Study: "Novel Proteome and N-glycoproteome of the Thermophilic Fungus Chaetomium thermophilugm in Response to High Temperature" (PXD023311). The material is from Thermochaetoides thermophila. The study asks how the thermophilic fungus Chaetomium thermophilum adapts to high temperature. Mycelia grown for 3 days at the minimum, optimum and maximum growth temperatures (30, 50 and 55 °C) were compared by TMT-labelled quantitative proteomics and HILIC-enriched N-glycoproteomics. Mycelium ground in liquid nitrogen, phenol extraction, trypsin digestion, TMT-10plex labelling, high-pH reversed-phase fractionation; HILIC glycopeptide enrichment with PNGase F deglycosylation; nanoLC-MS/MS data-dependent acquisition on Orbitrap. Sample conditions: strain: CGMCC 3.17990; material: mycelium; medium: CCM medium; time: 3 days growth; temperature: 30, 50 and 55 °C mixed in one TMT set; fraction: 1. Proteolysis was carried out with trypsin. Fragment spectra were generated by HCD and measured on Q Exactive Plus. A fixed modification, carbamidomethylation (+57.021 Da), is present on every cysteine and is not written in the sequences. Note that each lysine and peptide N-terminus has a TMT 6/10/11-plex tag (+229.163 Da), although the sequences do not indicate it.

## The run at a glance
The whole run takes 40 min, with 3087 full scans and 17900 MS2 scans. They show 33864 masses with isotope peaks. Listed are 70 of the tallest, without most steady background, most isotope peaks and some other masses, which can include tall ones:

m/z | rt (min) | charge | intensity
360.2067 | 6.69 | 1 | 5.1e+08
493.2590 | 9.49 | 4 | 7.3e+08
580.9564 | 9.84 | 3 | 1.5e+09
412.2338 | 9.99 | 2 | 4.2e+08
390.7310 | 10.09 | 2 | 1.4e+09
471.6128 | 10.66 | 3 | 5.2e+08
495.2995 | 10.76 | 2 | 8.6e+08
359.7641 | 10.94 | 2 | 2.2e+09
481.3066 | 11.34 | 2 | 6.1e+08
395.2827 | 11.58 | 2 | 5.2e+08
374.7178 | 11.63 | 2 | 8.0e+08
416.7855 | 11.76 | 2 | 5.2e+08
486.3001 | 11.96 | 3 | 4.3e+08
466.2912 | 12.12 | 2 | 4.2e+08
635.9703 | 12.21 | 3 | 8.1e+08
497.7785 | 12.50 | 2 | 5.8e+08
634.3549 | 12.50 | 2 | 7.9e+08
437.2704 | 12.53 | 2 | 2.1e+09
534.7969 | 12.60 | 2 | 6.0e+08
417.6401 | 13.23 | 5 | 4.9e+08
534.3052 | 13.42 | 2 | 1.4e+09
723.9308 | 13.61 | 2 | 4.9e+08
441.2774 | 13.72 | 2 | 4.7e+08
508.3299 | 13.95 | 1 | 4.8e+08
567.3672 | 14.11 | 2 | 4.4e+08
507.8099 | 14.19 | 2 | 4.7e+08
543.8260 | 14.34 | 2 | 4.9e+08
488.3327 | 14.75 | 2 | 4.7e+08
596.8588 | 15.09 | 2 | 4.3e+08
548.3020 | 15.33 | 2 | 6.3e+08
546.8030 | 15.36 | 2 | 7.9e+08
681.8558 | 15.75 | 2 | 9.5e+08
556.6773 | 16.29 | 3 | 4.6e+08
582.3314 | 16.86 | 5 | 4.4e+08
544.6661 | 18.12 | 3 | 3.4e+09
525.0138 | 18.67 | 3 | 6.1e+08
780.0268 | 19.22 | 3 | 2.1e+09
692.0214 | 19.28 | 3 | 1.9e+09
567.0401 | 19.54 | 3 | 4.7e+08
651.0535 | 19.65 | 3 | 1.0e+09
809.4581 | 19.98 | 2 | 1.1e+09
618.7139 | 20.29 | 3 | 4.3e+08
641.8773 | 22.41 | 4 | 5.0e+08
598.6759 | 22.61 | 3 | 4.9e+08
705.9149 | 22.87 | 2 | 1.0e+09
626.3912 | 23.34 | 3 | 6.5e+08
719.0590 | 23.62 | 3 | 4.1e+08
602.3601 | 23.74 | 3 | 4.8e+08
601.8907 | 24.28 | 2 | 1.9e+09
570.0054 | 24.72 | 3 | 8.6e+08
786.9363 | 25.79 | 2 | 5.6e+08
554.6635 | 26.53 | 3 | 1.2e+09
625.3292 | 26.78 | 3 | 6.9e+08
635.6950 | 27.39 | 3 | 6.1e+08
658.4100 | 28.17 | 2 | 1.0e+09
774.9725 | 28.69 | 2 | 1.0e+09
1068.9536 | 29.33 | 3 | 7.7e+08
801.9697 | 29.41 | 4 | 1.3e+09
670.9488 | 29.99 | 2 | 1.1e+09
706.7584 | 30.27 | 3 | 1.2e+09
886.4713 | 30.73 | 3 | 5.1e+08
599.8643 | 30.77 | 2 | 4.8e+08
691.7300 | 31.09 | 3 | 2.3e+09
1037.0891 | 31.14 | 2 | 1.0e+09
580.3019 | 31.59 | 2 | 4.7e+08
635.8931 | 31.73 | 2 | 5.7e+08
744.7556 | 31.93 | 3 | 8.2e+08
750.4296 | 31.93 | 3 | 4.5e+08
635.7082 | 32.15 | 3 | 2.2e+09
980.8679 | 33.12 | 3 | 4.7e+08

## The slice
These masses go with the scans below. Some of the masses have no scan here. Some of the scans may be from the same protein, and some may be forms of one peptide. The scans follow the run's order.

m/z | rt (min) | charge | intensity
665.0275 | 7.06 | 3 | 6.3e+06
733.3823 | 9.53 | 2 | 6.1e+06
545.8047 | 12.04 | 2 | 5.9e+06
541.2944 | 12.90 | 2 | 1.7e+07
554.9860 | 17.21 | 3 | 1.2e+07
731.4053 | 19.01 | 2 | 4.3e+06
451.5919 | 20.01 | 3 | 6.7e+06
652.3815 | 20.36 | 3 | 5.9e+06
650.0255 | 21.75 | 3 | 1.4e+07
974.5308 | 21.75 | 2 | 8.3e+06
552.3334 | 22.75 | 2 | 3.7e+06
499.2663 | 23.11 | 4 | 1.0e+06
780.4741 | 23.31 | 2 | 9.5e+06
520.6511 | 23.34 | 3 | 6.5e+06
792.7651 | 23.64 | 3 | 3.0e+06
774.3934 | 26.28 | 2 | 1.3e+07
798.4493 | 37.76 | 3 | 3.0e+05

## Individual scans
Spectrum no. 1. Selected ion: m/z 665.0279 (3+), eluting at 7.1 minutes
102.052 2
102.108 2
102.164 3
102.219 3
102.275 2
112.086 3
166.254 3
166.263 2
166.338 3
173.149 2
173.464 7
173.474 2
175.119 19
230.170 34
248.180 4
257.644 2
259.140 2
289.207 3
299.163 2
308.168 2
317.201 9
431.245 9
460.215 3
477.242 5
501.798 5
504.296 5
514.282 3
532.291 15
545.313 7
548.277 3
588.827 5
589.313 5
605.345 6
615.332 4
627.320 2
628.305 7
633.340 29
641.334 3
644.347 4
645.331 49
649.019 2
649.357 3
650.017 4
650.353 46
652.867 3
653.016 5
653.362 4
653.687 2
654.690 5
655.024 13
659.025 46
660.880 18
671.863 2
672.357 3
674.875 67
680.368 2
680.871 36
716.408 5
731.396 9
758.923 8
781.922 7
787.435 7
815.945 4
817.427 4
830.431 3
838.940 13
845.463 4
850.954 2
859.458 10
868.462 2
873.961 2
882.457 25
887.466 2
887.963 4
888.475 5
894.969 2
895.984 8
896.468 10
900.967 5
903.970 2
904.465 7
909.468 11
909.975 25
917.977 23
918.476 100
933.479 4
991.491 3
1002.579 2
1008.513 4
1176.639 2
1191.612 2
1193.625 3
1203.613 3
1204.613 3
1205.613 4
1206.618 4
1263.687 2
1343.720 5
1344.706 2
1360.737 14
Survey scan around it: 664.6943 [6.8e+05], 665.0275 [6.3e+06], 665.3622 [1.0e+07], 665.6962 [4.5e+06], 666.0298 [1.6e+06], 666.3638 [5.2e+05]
Call: SNTTPSSSKPAGGSTR [0.99]
Fragment matches: 175.119 (y1); 477.242 (y5); 548.277 (y6); 645.331 (y7); 1002.579 (y8); 501.798 (y8++); 545.313 (y9++); 1176.639 (y10); 588.827 (y10++); 1263.687 (y11); 1360.737 (y12); 680.871 (y12++); 731.396 (y13++); 781.922 (y14++); 838.940 (y15++); 317.201 (b1); 431.245 (b2); 532.291 (b3); 633.340 (b4); 817.427 (b6); 904.465 (b7); 991.491 (b8); 674.875 (b9++); 758.923 (b11++); 787.435 (b12++); 815.945 (b13++); 859.458 (b14++); 909.975 (b15++); 259.140 (y2-NH3); 460.215 (y5-NH3); 627.320 (y7-H2O); 628.305 (y7-NH3); 1343.720 (y12-NH3); 671.863 (y12-H2O++); 672.357 (y12-NH3++); 830.431 (y15-NH3++); 514.282 (b3-H2O); 615.332 (b4-H2O); 850.954 (b14-NH3++); 900.967 (b15-H2O++); 289.207 (a1); 504.296 (a3); 605.345 (a4); 659.025 (prec-H2O+++); 716.408 (int. PSSSK); 112.086 (imm. R-NH3); 230.170 (tag ion)

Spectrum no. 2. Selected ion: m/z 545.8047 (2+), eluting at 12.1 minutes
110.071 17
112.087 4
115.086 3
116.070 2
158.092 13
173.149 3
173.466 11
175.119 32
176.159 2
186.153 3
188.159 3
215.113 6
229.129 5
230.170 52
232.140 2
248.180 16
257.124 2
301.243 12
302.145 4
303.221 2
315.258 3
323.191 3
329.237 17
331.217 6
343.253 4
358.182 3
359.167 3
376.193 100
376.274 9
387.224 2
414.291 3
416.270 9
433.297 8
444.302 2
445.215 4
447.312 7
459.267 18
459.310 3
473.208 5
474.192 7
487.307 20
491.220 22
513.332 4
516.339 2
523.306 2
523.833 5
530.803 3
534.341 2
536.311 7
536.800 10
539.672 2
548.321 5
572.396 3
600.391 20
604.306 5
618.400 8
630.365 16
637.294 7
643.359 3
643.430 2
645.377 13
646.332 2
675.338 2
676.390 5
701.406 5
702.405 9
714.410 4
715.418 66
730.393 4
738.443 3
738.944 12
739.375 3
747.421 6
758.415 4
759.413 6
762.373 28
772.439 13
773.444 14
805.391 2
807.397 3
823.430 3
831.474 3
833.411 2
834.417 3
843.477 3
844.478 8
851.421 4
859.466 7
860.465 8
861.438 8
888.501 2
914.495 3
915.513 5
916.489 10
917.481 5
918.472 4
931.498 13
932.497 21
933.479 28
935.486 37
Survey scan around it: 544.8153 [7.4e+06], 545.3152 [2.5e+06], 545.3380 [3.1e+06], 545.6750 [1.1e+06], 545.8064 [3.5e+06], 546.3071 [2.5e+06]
Call: VSALN[+0.9840]GSGR [0.99]
Fragment matches: 175.119 (y1); 232.140 (y2); 376.193 (y4); 491.220 (y5); 604.306 (y6); 675.338 (y7); 762.373 (y8); 329.237 (b1); 416.270 (b2); 487.307 (b3); 600.391 (b4); 715.418 (b5); 772.439 (b6); 859.466 (b7); 916.489 (b8); 158.092 (y1-NH3); 215.113 (y2-NH3); 302.145 (y3-NH3); 358.182 (y4-H2O); 359.167 (y4-NH3); 473.208 (y5-H2O); 474.192 (y5-NH3); 301.243 (a1); 459.310 (a3); 572.396 (a4); 831.474 (a7); 888.501 (a8); 536.800 (prec-H2O++); 112.087 (imm. R-NH3); 230.170 (tag ion)

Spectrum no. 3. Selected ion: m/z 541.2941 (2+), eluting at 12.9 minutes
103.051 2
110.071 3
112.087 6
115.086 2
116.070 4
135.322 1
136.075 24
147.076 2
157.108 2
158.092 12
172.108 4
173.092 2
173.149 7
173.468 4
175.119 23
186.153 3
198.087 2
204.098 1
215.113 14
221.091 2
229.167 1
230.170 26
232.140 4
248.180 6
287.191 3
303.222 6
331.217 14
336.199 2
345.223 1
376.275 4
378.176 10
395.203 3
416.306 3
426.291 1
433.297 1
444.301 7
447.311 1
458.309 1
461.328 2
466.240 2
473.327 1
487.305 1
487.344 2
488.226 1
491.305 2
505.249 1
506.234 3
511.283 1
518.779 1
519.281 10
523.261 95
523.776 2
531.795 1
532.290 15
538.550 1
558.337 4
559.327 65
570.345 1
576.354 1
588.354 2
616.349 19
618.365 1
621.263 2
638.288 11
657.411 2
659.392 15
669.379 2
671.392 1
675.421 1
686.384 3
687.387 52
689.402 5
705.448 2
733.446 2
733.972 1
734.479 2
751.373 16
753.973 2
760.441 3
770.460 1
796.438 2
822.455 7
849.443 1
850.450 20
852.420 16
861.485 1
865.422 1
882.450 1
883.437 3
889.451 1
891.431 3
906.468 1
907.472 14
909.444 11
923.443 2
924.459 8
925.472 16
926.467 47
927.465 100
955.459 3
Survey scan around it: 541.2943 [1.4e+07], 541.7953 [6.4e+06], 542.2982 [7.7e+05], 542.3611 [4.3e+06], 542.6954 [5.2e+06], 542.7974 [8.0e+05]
Call: TLDGAYGR [0.99]
Fragment matches: 175.119 (y1); 232.140 (y2); 395.203 (y3); 466.240 (y4); 523.261 (y5); 638.288 (y6); 751.373 (y7); 331.217 (b1); 444.301 (b2); 559.327 (b3); 616.349 (b4); 687.387 (b5); 850.450 (b6); 907.472 (b7); 157.108 (y1-H2O); 158.092 (y1-NH3); 215.113 (y2-NH3); 378.176 (y3-NH3); 506.234 (y5-NH3); 621.263 (y6-NH3); 426.291 (b2-H2O); 669.379 (b5-H2O); 303.222 (a1); 416.306 (a2); 588.354 (a4); 659.392 (a5); 822.455 (a6); 532.290 (prec-H2O++); 221.091 (int. YG); 112.087 (imm. R-NH3); 136.075 (imm. Y); 230.170 (tag ion)

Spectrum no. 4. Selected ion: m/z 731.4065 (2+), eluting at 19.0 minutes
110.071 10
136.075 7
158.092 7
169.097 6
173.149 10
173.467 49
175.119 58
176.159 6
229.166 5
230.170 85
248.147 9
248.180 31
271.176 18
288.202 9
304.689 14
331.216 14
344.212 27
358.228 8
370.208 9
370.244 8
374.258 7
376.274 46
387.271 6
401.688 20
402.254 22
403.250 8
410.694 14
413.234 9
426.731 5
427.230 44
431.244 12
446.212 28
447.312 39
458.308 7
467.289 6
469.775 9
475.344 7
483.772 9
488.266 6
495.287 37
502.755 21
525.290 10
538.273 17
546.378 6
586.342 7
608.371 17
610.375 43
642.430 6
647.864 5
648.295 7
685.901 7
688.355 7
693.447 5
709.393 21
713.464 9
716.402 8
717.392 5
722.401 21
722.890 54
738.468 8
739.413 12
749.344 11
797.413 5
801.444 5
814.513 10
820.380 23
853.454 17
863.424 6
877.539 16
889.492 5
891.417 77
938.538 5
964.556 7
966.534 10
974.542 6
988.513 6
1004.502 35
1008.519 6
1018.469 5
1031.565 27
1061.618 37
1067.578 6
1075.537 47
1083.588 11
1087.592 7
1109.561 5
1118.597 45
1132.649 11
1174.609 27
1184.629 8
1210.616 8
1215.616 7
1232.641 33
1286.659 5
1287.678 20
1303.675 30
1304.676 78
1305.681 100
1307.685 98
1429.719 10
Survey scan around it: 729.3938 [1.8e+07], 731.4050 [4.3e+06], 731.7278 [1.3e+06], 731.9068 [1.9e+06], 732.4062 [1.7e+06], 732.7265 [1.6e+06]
Call: NSGCTAAIAVLR [0.99]
Fragment matches: 175.119 (y1); 288.202 (y2); 387.271 (y3); 458.308 (y4); 642.430 (y6); 713.464 (y7); 814.513 (y8); 974.542 (y9); 1031.565 (y10); 1118.597 (y11); 344.212 (b1); 431.244 (b2); 488.266 (b3); 648.295 (b4); 749.344 (b5); 820.380 (b6); 891.417 (b7); 1004.502 (b8); 1075.537 (b9); 1174.609 (b10); 158.092 (y1-NH3); 271.176 (y2-NH3); 370.244 (y3-NH3); 413.234 (b2-H2O); 403.250 (a2); 863.424 (a7); 722.401 (prec-H2O++); 722.890 (prec-NH3++); 230.170 (tag ion)
Apparently also in the isolation window: TAPSPSFAVK (2+), giving 376.274 (y1); 402.254 (b2); 475.344 (y2); 546.378 (y3); 586.342 (b4); 693.447 (y4); 877.539 (y6); 1061.618 (y8); 1087.592 (b9); 1132.649 (y9)

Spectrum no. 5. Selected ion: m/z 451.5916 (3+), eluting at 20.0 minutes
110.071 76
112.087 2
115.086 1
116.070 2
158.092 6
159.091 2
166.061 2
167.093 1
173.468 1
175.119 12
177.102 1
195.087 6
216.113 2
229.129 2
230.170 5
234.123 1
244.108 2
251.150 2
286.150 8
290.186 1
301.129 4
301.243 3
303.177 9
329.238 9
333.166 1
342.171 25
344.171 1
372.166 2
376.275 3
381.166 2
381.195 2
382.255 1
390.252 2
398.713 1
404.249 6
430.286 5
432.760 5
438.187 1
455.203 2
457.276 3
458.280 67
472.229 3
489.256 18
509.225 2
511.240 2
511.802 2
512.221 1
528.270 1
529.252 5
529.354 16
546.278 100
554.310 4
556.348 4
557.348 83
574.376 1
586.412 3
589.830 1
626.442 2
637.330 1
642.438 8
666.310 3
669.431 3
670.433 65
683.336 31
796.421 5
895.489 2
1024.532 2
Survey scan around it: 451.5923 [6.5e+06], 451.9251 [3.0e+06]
Call: VEVLHGWGAR [0.99]
Fragment matches: 175.119 (y1); 303.177 (y3); 489.256 (y4); 546.278 (y5); 683.336 (y6); 342.171 (y6++); 796.421 (y7); 398.713 (y7++); 895.489 (y8); 1024.532 (y9); 329.238 (b1); 458.280 (b2); 557.348 (b3); 670.433 (b4); 404.249 (b5++); 432.760 (b6++); 554.310 (b8++); 589.830 (b9++); 158.092 (y1-NH3); 229.129 (y2-NH3); 286.150 (y3-NH3); 472.229 (y4-NH3); 529.252 (y5-NH3); 666.310 (y6-NH3); 301.243 (a1); 430.286 (a2); 529.354 (a3); 642.438 (a4); 167.093 (int. HG-CO); 195.087 (int. HG); 216.113 (int. GW-CO); 244.108 (int. GW); 251.150 (int. LH); 301.129 (int. GWG); 372.166 (int. GWGA); 381.166 (int. HGW); 438.187 (int. HGWG); 110.071 (imm. H); 112.087 (imm. R-NH3); 159.091 (imm. W); 230.170 (tag ion)

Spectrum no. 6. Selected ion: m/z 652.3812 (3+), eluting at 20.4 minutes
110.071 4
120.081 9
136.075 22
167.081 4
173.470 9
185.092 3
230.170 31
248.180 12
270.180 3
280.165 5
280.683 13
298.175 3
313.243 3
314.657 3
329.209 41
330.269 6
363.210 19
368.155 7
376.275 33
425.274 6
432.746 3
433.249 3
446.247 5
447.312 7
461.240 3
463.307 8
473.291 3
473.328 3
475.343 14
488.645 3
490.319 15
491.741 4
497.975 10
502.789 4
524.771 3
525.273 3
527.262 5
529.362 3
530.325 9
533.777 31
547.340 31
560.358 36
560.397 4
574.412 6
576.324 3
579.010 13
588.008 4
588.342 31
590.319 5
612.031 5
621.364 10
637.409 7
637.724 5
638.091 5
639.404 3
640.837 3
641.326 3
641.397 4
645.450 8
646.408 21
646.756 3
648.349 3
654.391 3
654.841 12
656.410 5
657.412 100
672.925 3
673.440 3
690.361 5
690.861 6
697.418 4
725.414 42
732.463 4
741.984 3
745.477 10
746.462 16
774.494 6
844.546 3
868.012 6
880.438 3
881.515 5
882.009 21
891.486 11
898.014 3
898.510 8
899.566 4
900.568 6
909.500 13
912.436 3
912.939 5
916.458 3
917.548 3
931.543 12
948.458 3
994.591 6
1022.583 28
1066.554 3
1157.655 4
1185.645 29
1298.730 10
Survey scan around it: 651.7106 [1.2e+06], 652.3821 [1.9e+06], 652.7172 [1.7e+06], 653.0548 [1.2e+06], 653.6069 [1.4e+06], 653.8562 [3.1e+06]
Call: no confident match

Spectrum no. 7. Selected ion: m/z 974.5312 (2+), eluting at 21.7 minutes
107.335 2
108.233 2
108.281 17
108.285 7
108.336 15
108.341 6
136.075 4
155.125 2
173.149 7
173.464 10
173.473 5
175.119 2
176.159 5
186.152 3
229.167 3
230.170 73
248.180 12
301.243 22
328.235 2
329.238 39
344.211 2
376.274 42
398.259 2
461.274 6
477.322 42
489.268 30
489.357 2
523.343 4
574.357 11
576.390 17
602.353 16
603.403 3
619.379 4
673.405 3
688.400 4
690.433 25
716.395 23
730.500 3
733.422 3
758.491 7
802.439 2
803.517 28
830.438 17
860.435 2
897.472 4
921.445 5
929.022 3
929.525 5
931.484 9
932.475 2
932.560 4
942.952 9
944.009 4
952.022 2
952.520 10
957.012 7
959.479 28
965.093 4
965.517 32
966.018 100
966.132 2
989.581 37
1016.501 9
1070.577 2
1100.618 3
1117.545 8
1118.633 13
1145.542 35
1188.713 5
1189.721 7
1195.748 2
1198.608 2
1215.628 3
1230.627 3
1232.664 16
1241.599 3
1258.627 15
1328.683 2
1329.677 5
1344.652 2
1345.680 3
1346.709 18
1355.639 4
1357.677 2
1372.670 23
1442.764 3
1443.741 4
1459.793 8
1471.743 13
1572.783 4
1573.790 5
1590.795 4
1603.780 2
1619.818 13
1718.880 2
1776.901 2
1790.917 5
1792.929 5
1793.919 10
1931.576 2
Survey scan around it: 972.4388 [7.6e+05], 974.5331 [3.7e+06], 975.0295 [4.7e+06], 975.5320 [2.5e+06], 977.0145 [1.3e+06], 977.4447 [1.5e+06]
Call: VCLNNEGELNVTK [0.99]
Fragment matches: 376.274 (y1); 477.322 (y2); 576.390 (y3); 690.433 (y4); 803.517 (y5); 932.560 (y6); 989.581 (y7); 1118.633 (y8); 1232.664 (y9); 1346.709 (y10); 1459.793 (y11); 1619.818 (y12); 329.238 (b1); 489.268 (b2); 602.353 (b3); 716.395 (b4); 830.438 (b5); 959.479 (b6); 1016.501 (b7); 1145.542 (b8); 1258.627 (b9); 1372.670 (b10); 1471.743 (b11); 1572.783 (b12); 673.405 (y4-NH3); 1100.618 (y8-H2O); 1215.628 (y9-NH3); 1329.677 (y10-NH3); 1442.764 (y11-NH3); 1241.599 (b9-NH3); 1355.639 (b10-NH3); 301.243 (a1); 461.274 (a2); 574.357 (a3); 688.400 (a4); 802.439 (a5); 931.484 (a6); 1117.545 (a8); 1230.627 (a9); 1443.741 (a11); 965.517 (prec-H2O++); 966.018 (prec-NH3++); 230.170 (tag ion); 1573.790 (b12 iso1)

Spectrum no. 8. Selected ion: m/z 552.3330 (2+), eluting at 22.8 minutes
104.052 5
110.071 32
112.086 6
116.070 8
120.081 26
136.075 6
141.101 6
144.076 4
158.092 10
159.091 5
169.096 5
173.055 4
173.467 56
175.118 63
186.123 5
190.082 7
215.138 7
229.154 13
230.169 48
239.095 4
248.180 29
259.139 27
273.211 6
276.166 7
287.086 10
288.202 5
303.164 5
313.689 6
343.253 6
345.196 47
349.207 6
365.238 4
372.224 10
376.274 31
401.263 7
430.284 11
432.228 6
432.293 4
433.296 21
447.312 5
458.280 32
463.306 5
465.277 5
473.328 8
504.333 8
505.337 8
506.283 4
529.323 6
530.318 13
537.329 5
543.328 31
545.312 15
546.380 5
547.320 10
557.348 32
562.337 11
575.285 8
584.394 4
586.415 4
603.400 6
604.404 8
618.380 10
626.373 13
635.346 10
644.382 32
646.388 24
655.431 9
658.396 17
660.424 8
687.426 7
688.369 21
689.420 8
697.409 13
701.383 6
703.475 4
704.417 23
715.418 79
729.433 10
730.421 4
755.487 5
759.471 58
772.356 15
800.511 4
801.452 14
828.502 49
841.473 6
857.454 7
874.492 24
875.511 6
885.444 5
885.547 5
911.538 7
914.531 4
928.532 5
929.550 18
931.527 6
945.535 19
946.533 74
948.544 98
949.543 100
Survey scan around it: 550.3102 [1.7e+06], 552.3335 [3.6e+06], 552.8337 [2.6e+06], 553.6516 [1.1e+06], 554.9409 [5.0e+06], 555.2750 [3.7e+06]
Call: DIVSALTR [0.99]
Fragment matches: 175.118 (y1); 276.166 (y2); 547.320 (y5); 646.388 (y6); 759.471 (y7); 345.196 (b1); 458.280 (b2); 557.348 (b3); 644.382 (b4); 715.418 (b5); 828.502 (b6); 929.550 (b7); 158.092 (y1-NH3); 259.139 (y2-NH3); 372.224 (y3-NH3); 626.373 (b4-H2O); 697.409 (b5-H2O); 911.538 (b7-H2O); 430.284 (a2); 687.426 (a5); 800.511 (a6); 543.328 (prec-H2O++); 112.086 (imm. R-NH3); 230.169 (tag ion)

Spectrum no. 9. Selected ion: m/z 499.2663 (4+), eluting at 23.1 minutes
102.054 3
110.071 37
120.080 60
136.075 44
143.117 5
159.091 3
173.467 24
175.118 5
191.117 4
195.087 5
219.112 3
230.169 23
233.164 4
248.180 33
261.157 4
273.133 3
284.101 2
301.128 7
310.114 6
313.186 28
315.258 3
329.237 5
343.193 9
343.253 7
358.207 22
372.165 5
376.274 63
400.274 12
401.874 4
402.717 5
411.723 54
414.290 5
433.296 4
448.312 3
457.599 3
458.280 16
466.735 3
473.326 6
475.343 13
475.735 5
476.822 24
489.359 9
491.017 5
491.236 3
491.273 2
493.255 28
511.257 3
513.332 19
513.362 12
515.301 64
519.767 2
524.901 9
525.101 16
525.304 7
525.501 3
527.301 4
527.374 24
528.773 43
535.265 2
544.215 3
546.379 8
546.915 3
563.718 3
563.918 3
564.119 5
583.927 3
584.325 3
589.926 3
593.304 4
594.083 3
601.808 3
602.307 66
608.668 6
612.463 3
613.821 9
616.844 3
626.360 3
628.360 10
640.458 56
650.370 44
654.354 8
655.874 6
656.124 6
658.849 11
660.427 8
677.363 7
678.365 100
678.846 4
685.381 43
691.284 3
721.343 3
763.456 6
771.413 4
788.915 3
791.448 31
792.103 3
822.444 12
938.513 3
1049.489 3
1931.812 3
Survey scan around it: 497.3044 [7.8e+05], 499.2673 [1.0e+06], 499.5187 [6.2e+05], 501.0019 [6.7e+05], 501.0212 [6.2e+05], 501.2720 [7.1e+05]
Call: IDGYLFAYHGDHK [0.99]
Fragment matches: 376.274 (y1); 513.332 (y2); 628.360 (y3); 685.381 (y4); 343.193 (y4++); 822.444 (y5); 411.723 (y5++); 493.255 (y6++); 528.773 (y7++); 602.307 (y8++); 401.874 (y8+++); 658.849 (y9++); 343.253 (b1); 458.280 (b2); 515.301 (b3); 678.365 (b4); 791.448 (b5); 938.513 (b6); 402.717 (y5-H2O++); 519.767 (y7-H2O++); 593.304 (y8-H2O++); 315.258 (a1); 650.370 (a4); 763.456 (a5); 191.117 (int. FA-CO); 195.087 (int. HG); 219.112 (int. FA); 233.164 (int. LF-CO); 261.157 (int. LF); 273.133 (int. YH-CO); 301.128 (int. YH); 310.114 (int. HGD); 372.165 (int. AYH); 110.071 (imm. H); 120.080 (imm. F); 136.075 (imm. Y); 230.169 (tag ion)

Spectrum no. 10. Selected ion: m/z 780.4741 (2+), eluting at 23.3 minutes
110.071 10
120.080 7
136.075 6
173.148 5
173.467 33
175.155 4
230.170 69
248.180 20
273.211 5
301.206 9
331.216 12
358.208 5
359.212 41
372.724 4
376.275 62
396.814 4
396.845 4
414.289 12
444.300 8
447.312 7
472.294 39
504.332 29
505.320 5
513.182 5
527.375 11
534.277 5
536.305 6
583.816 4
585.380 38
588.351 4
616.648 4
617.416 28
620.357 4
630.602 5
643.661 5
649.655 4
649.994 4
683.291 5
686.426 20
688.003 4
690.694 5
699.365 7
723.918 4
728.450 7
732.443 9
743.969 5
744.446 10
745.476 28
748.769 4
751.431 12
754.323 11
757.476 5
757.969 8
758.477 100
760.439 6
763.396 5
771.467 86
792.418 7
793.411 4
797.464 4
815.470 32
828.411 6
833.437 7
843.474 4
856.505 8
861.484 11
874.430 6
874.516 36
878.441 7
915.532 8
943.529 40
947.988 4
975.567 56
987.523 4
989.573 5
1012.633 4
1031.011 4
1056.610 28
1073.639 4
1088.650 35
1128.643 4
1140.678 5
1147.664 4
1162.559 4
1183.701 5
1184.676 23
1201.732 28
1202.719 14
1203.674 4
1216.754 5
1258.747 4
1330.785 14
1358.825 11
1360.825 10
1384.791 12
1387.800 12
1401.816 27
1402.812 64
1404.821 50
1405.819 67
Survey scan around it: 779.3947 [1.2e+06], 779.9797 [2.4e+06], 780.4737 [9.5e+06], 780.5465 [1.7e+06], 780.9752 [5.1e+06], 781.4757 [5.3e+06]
Call: ELLTEQLQK [0.99]
Fragment matches: 376.275 (y1); 504.332 (y2); 617.416 (y3); 745.476 (y4); 874.516 (y5); 975.567 (y6); 1088.650 (y7); 1201.732 (y8); 359.212 (b1); 472.294 (b2); 585.380 (b3); 686.426 (b4); 815.470 (b5); 943.529 (b6); 1056.610 (b7); 1184.676 (b8); 728.450 (y4-NH3); 856.505 (y5-H2O); 797.464 (b5-H2O); 331.216 (a1); 444.300 (a2); 915.532 (a6); 771.467 (prec-H2O++); 230.170 (tag ion)

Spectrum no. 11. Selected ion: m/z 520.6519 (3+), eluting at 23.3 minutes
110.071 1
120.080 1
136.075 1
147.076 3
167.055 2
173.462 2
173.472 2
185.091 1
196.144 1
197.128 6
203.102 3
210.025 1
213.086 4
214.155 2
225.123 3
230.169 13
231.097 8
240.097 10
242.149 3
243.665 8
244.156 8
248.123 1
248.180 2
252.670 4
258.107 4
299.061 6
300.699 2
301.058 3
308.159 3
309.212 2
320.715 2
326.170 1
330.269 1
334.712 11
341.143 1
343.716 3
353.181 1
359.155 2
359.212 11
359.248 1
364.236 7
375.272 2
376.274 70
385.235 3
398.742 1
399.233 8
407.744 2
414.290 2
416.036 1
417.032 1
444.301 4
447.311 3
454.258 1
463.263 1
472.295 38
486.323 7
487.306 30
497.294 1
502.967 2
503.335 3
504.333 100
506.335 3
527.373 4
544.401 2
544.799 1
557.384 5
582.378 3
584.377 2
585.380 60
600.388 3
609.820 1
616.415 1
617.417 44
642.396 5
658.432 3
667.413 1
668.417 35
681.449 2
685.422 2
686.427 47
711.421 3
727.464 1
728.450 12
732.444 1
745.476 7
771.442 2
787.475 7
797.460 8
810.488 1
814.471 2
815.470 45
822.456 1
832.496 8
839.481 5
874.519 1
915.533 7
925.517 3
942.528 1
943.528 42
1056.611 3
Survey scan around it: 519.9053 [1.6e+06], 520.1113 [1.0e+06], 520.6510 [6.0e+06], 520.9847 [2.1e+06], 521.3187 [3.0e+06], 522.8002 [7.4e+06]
Same neutral mass as scan 10, at another charge and at about the same time. Shared peaks include that scan's b5, b6, b7, y1, y2, y3, y4 and y5.
Call: ELLTEQLQK [0.99]
Fragment matches: 376.274 (y1); 504.333 (y2); 252.670 (y2++); 617.417 (y3); 309.212 (y3++); 745.476 (y4); 874.519 (y5); 359.212 (b1); 472.295 (b2); 585.380 (b3); 686.427 (b4); 815.470 (b5); 943.528 (b6); 1056.611 (b7); 359.248 (y1-NH3); 486.323 (y2-H2O); 487.306 (y2-NH3); 244.156 (y2-NH3++); 600.388 (y3-NH3); 300.699 (y3-NH3++); 727.464 (y4-H2O); 728.450 (y4-NH3); 668.417 (b4-H2O); 797.460 (b5-H2O); 925.517 (b6-H2O); 444.301 (a2); 557.384 (a3); 658.432 (a4); 787.475 (a5); 915.533 (a6); 203.102 (int. TE-CO); 213.086 (int. TE-H2O); 214.155 (int. QL-CO); 231.097 (int. TE); 240.097 (int. EQ-H2O); 242.149 (int. QL); 258.107 (int. EQ); 341.143 (int. TEQ-H2O); 359.155 (int. TEQ); 230.169 (tag ion)

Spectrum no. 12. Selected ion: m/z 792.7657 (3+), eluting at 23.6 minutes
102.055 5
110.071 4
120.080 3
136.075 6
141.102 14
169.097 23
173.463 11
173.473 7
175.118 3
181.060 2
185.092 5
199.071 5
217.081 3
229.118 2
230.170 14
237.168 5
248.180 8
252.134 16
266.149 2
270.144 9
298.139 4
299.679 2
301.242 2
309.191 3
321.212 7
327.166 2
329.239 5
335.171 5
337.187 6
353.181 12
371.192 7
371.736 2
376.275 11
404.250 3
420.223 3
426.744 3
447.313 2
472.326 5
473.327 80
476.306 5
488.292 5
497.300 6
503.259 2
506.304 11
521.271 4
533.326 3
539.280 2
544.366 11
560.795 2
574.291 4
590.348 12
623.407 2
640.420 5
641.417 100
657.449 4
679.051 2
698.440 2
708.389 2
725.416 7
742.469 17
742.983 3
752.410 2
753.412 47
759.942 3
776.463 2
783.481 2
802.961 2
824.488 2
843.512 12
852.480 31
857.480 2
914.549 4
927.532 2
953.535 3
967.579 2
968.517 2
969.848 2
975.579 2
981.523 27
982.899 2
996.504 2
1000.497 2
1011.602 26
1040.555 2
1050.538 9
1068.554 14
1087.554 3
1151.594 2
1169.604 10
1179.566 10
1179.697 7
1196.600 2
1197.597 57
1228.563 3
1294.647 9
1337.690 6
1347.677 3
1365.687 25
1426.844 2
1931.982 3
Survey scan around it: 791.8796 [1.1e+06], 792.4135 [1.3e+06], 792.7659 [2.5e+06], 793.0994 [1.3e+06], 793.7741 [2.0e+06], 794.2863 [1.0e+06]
Call: VFGGYVESEPAPATTPAPK [0.99]
Fragment matches: 376.275 (y1); 473.327 (y2); 237.168 (y2++); 544.366 (y3); 641.417 (y4); 321.212 (y4++); 742.469 (y5); 371.736 (y5++); 843.512 (y6); 914.549 (y7); 1011.602 (y8); 506.304 (y8++); 1179.697 (y10); 329.239 (b1); 476.306 (b2); 533.326 (b3); 590.348 (b4); 753.412 (b5); 852.480 (b6); 981.523 (b7); 1068.554 (b8); 1197.597 (b9); 1294.647 (b10); 1365.687 (b11); 623.407 (y4-H2O); 497.300 (y8-H2O++); 1050.538 (b8-H2O); 1347.677 (b11-H2O); 301.242 (a1); 725.416 (a5); 824.488 (a6); 1040.555 (a8); 1169.604 (a9); 1337.690 (a11); 141.102 (int. PA-CO); 169.097 (int. PA); 199.071 (int. ES-H2O); 217.081 (int. ES); 229.118 (int. VE); 252.134 (int. PAT-H2O); 266.149 (int. PAP); 270.144 (int. PAT); 298.139 (int. EPA); 337.187 (int. PAPA); 371.192 (int. PATT); 539.280 (int. PAPATT); 102.055 (imm. E); 120.080 (imm. F); 136.075 (imm. Y); 230.170 (tag ion)

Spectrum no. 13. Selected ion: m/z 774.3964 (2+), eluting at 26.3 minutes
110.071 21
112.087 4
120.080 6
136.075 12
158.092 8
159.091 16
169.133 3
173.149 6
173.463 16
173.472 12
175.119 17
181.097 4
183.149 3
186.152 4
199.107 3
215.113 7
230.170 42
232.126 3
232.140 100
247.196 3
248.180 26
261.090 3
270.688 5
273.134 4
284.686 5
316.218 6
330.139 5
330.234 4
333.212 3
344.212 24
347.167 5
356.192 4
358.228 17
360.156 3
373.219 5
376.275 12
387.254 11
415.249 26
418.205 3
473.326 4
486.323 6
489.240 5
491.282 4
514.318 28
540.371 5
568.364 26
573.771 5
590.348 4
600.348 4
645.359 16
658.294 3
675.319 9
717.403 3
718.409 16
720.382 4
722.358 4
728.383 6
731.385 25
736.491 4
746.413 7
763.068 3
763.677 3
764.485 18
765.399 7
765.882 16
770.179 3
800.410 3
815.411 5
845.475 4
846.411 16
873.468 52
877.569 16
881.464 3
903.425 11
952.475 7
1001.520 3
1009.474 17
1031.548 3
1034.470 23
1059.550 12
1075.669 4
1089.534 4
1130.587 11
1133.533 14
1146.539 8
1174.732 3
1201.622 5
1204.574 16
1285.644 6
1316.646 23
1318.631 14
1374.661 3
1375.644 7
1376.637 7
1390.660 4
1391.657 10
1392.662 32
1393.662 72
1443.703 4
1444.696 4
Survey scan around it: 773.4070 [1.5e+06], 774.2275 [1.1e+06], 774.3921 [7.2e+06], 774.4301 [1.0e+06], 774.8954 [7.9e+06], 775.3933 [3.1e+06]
Call: NAVMEVWAADGR [0.99]
Fragment matches: 175.119 (y1); 232.140 (y2); 347.167 (y3); 418.205 (y4); 489.240 (y5); 675.319 (y6); 903.425 (y8); 1034.470 (y9); 1133.533 (y10); 1204.574 (y11); 344.212 (b1); 415.249 (b2); 514.318 (b3); 645.359 (b4); 873.468 (b6); 1059.550 (b7); 1130.587 (b8); 1201.622 (b9); 1316.646 (b10); 158.092 (y1-NH3); 215.113 (y2-NH3); 330.139 (y3-NH3); 658.294 (y6-NH3); 316.218 (a1); 387.254 (a2); 486.323 (a3); 845.475 (a6); 1031.548 (a7); 765.882 (prec-NH3++); 261.090 (int. ME); 360.156 (int. VME); 112.087 (imm. R-NH3); 159.091 (imm. W); 230.170 (tag ion)

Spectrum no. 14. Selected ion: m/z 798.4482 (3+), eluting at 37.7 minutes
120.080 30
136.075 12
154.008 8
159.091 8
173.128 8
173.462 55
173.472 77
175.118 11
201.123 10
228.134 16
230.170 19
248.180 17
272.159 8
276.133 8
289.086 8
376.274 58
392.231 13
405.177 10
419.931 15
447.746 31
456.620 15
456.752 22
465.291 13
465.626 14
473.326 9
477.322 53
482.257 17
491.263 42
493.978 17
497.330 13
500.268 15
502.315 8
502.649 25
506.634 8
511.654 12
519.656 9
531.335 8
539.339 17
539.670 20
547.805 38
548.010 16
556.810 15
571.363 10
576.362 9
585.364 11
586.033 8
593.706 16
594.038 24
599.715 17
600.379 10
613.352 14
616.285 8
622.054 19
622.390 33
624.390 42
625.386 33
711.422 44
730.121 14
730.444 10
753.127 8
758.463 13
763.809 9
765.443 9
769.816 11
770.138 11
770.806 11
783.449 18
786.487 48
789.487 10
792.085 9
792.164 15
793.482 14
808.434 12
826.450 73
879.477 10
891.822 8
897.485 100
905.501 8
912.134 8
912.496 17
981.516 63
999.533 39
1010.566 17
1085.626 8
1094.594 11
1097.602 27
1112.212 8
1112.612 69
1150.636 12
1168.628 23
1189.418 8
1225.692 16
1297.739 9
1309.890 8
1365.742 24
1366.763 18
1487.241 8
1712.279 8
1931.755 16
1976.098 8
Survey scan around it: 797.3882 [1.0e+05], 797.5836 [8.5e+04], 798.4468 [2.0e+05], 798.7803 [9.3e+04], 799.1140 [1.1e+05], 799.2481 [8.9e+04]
Call: GPLQGTESLLASLADSFTK [0.99]
Fragment matches: 376.274 (y1); 477.322 (y2); 624.390 (y3); 711.422 (y4); 826.450 (y5); 897.485 (y6); 1010.566 (y7); 1097.602 (y8); 1168.628 (y9); 497.330 (b3); 625.386 (b4); 783.449 (b6); 912.496 (b7); 999.533 (b8); 1112.612 (b9); 1225.692 (b10); 808.434 (y5-H2O); 879.477 (y6-H2O); 1150.636 (y9-H2O); 765.443 (b6-H2O); 981.516 (b8-H2O); 1094.594 (b9-H2O); 1365.742 (b12-H2O); 173.128 (int. SL-CO); 201.123 (int. SL); 272.159 (int. LAS); 120.080 (imm. F); 230.170 (tag ion)

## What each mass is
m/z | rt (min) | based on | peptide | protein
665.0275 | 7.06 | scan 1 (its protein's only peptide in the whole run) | SNTTPSSSKPAGGSTR | tRNA pseudouridine synthase 1 (G0S3J9) (rests on one peptide)
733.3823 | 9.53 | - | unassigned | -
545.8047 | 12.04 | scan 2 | VSALN[+0.9840]GSGR | Gamma-glutamyltransferase-like protein (G0SFE7)
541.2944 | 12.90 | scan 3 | TLDGAYGR | alpha-glucosidase (G0S4V9)
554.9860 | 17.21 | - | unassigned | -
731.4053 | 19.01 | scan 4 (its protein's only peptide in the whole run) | NSGCTAAIAVLR | Phosphatase 2C-like protein (G0S6L3) (rests on one peptide)
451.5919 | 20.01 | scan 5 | VEVLHGWGAR | Gamma-glutamyltransferase-like protein (G0SFE7)
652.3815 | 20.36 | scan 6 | unassigned | -
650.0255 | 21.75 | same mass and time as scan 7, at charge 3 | VCLNNEGELNVTK | Uncharacterized protein (G0S7T6)
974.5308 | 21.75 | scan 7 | VCLNNEGELNVTK | Uncharacterized protein (G0S7T6)
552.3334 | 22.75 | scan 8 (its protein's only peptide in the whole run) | DIVSALTR | Ribosome biogenesis protein Urb1 (G0S5S0) (rests on one peptide)
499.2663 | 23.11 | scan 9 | IDGYLFAYHGDHK | alpha-glucosidase (G0S4V9)
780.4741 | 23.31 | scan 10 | ELLTEQLQK | Pre-mRNA processing factor 4 (PRP4)-like domain-containing protein (G0SBU2)
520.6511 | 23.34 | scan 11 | ELLTEQLQK | Pre-mRNA processing factor 4 (PRP4)-like domain-containing protein (G0SBU2)
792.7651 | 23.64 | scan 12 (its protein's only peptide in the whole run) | VFGGYVESEPAPATTPAPK | glycogenin glucosyltransferase (G0S7J4) (rests on one peptide)
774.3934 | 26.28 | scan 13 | NAVMEVWAADGR | alpha-glucosidase (G0S4V9)
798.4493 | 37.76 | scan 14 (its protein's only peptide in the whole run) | GPLQGTESLLASLADSFTK | Vacuolar fusion protein MON1 (G0SGS3) (rests on one peptide)

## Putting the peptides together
- Scans 2 and 5: 2 peptides of Gamma-glutamyltransferase-like protein (CTHT_0061780, G0SFE7, Chaetomium thermophilum). These scans cover residues 91-99 and 554-563 of its 602 residues.
- Scans 3, 9 and 13: 3 peptides of alpha-glucosidase (CTHT_0031850, G0S4V9, Chaetomium thermophilum). These scans cover residues 121-128, 165-177 and 787-798 of its 831 residues.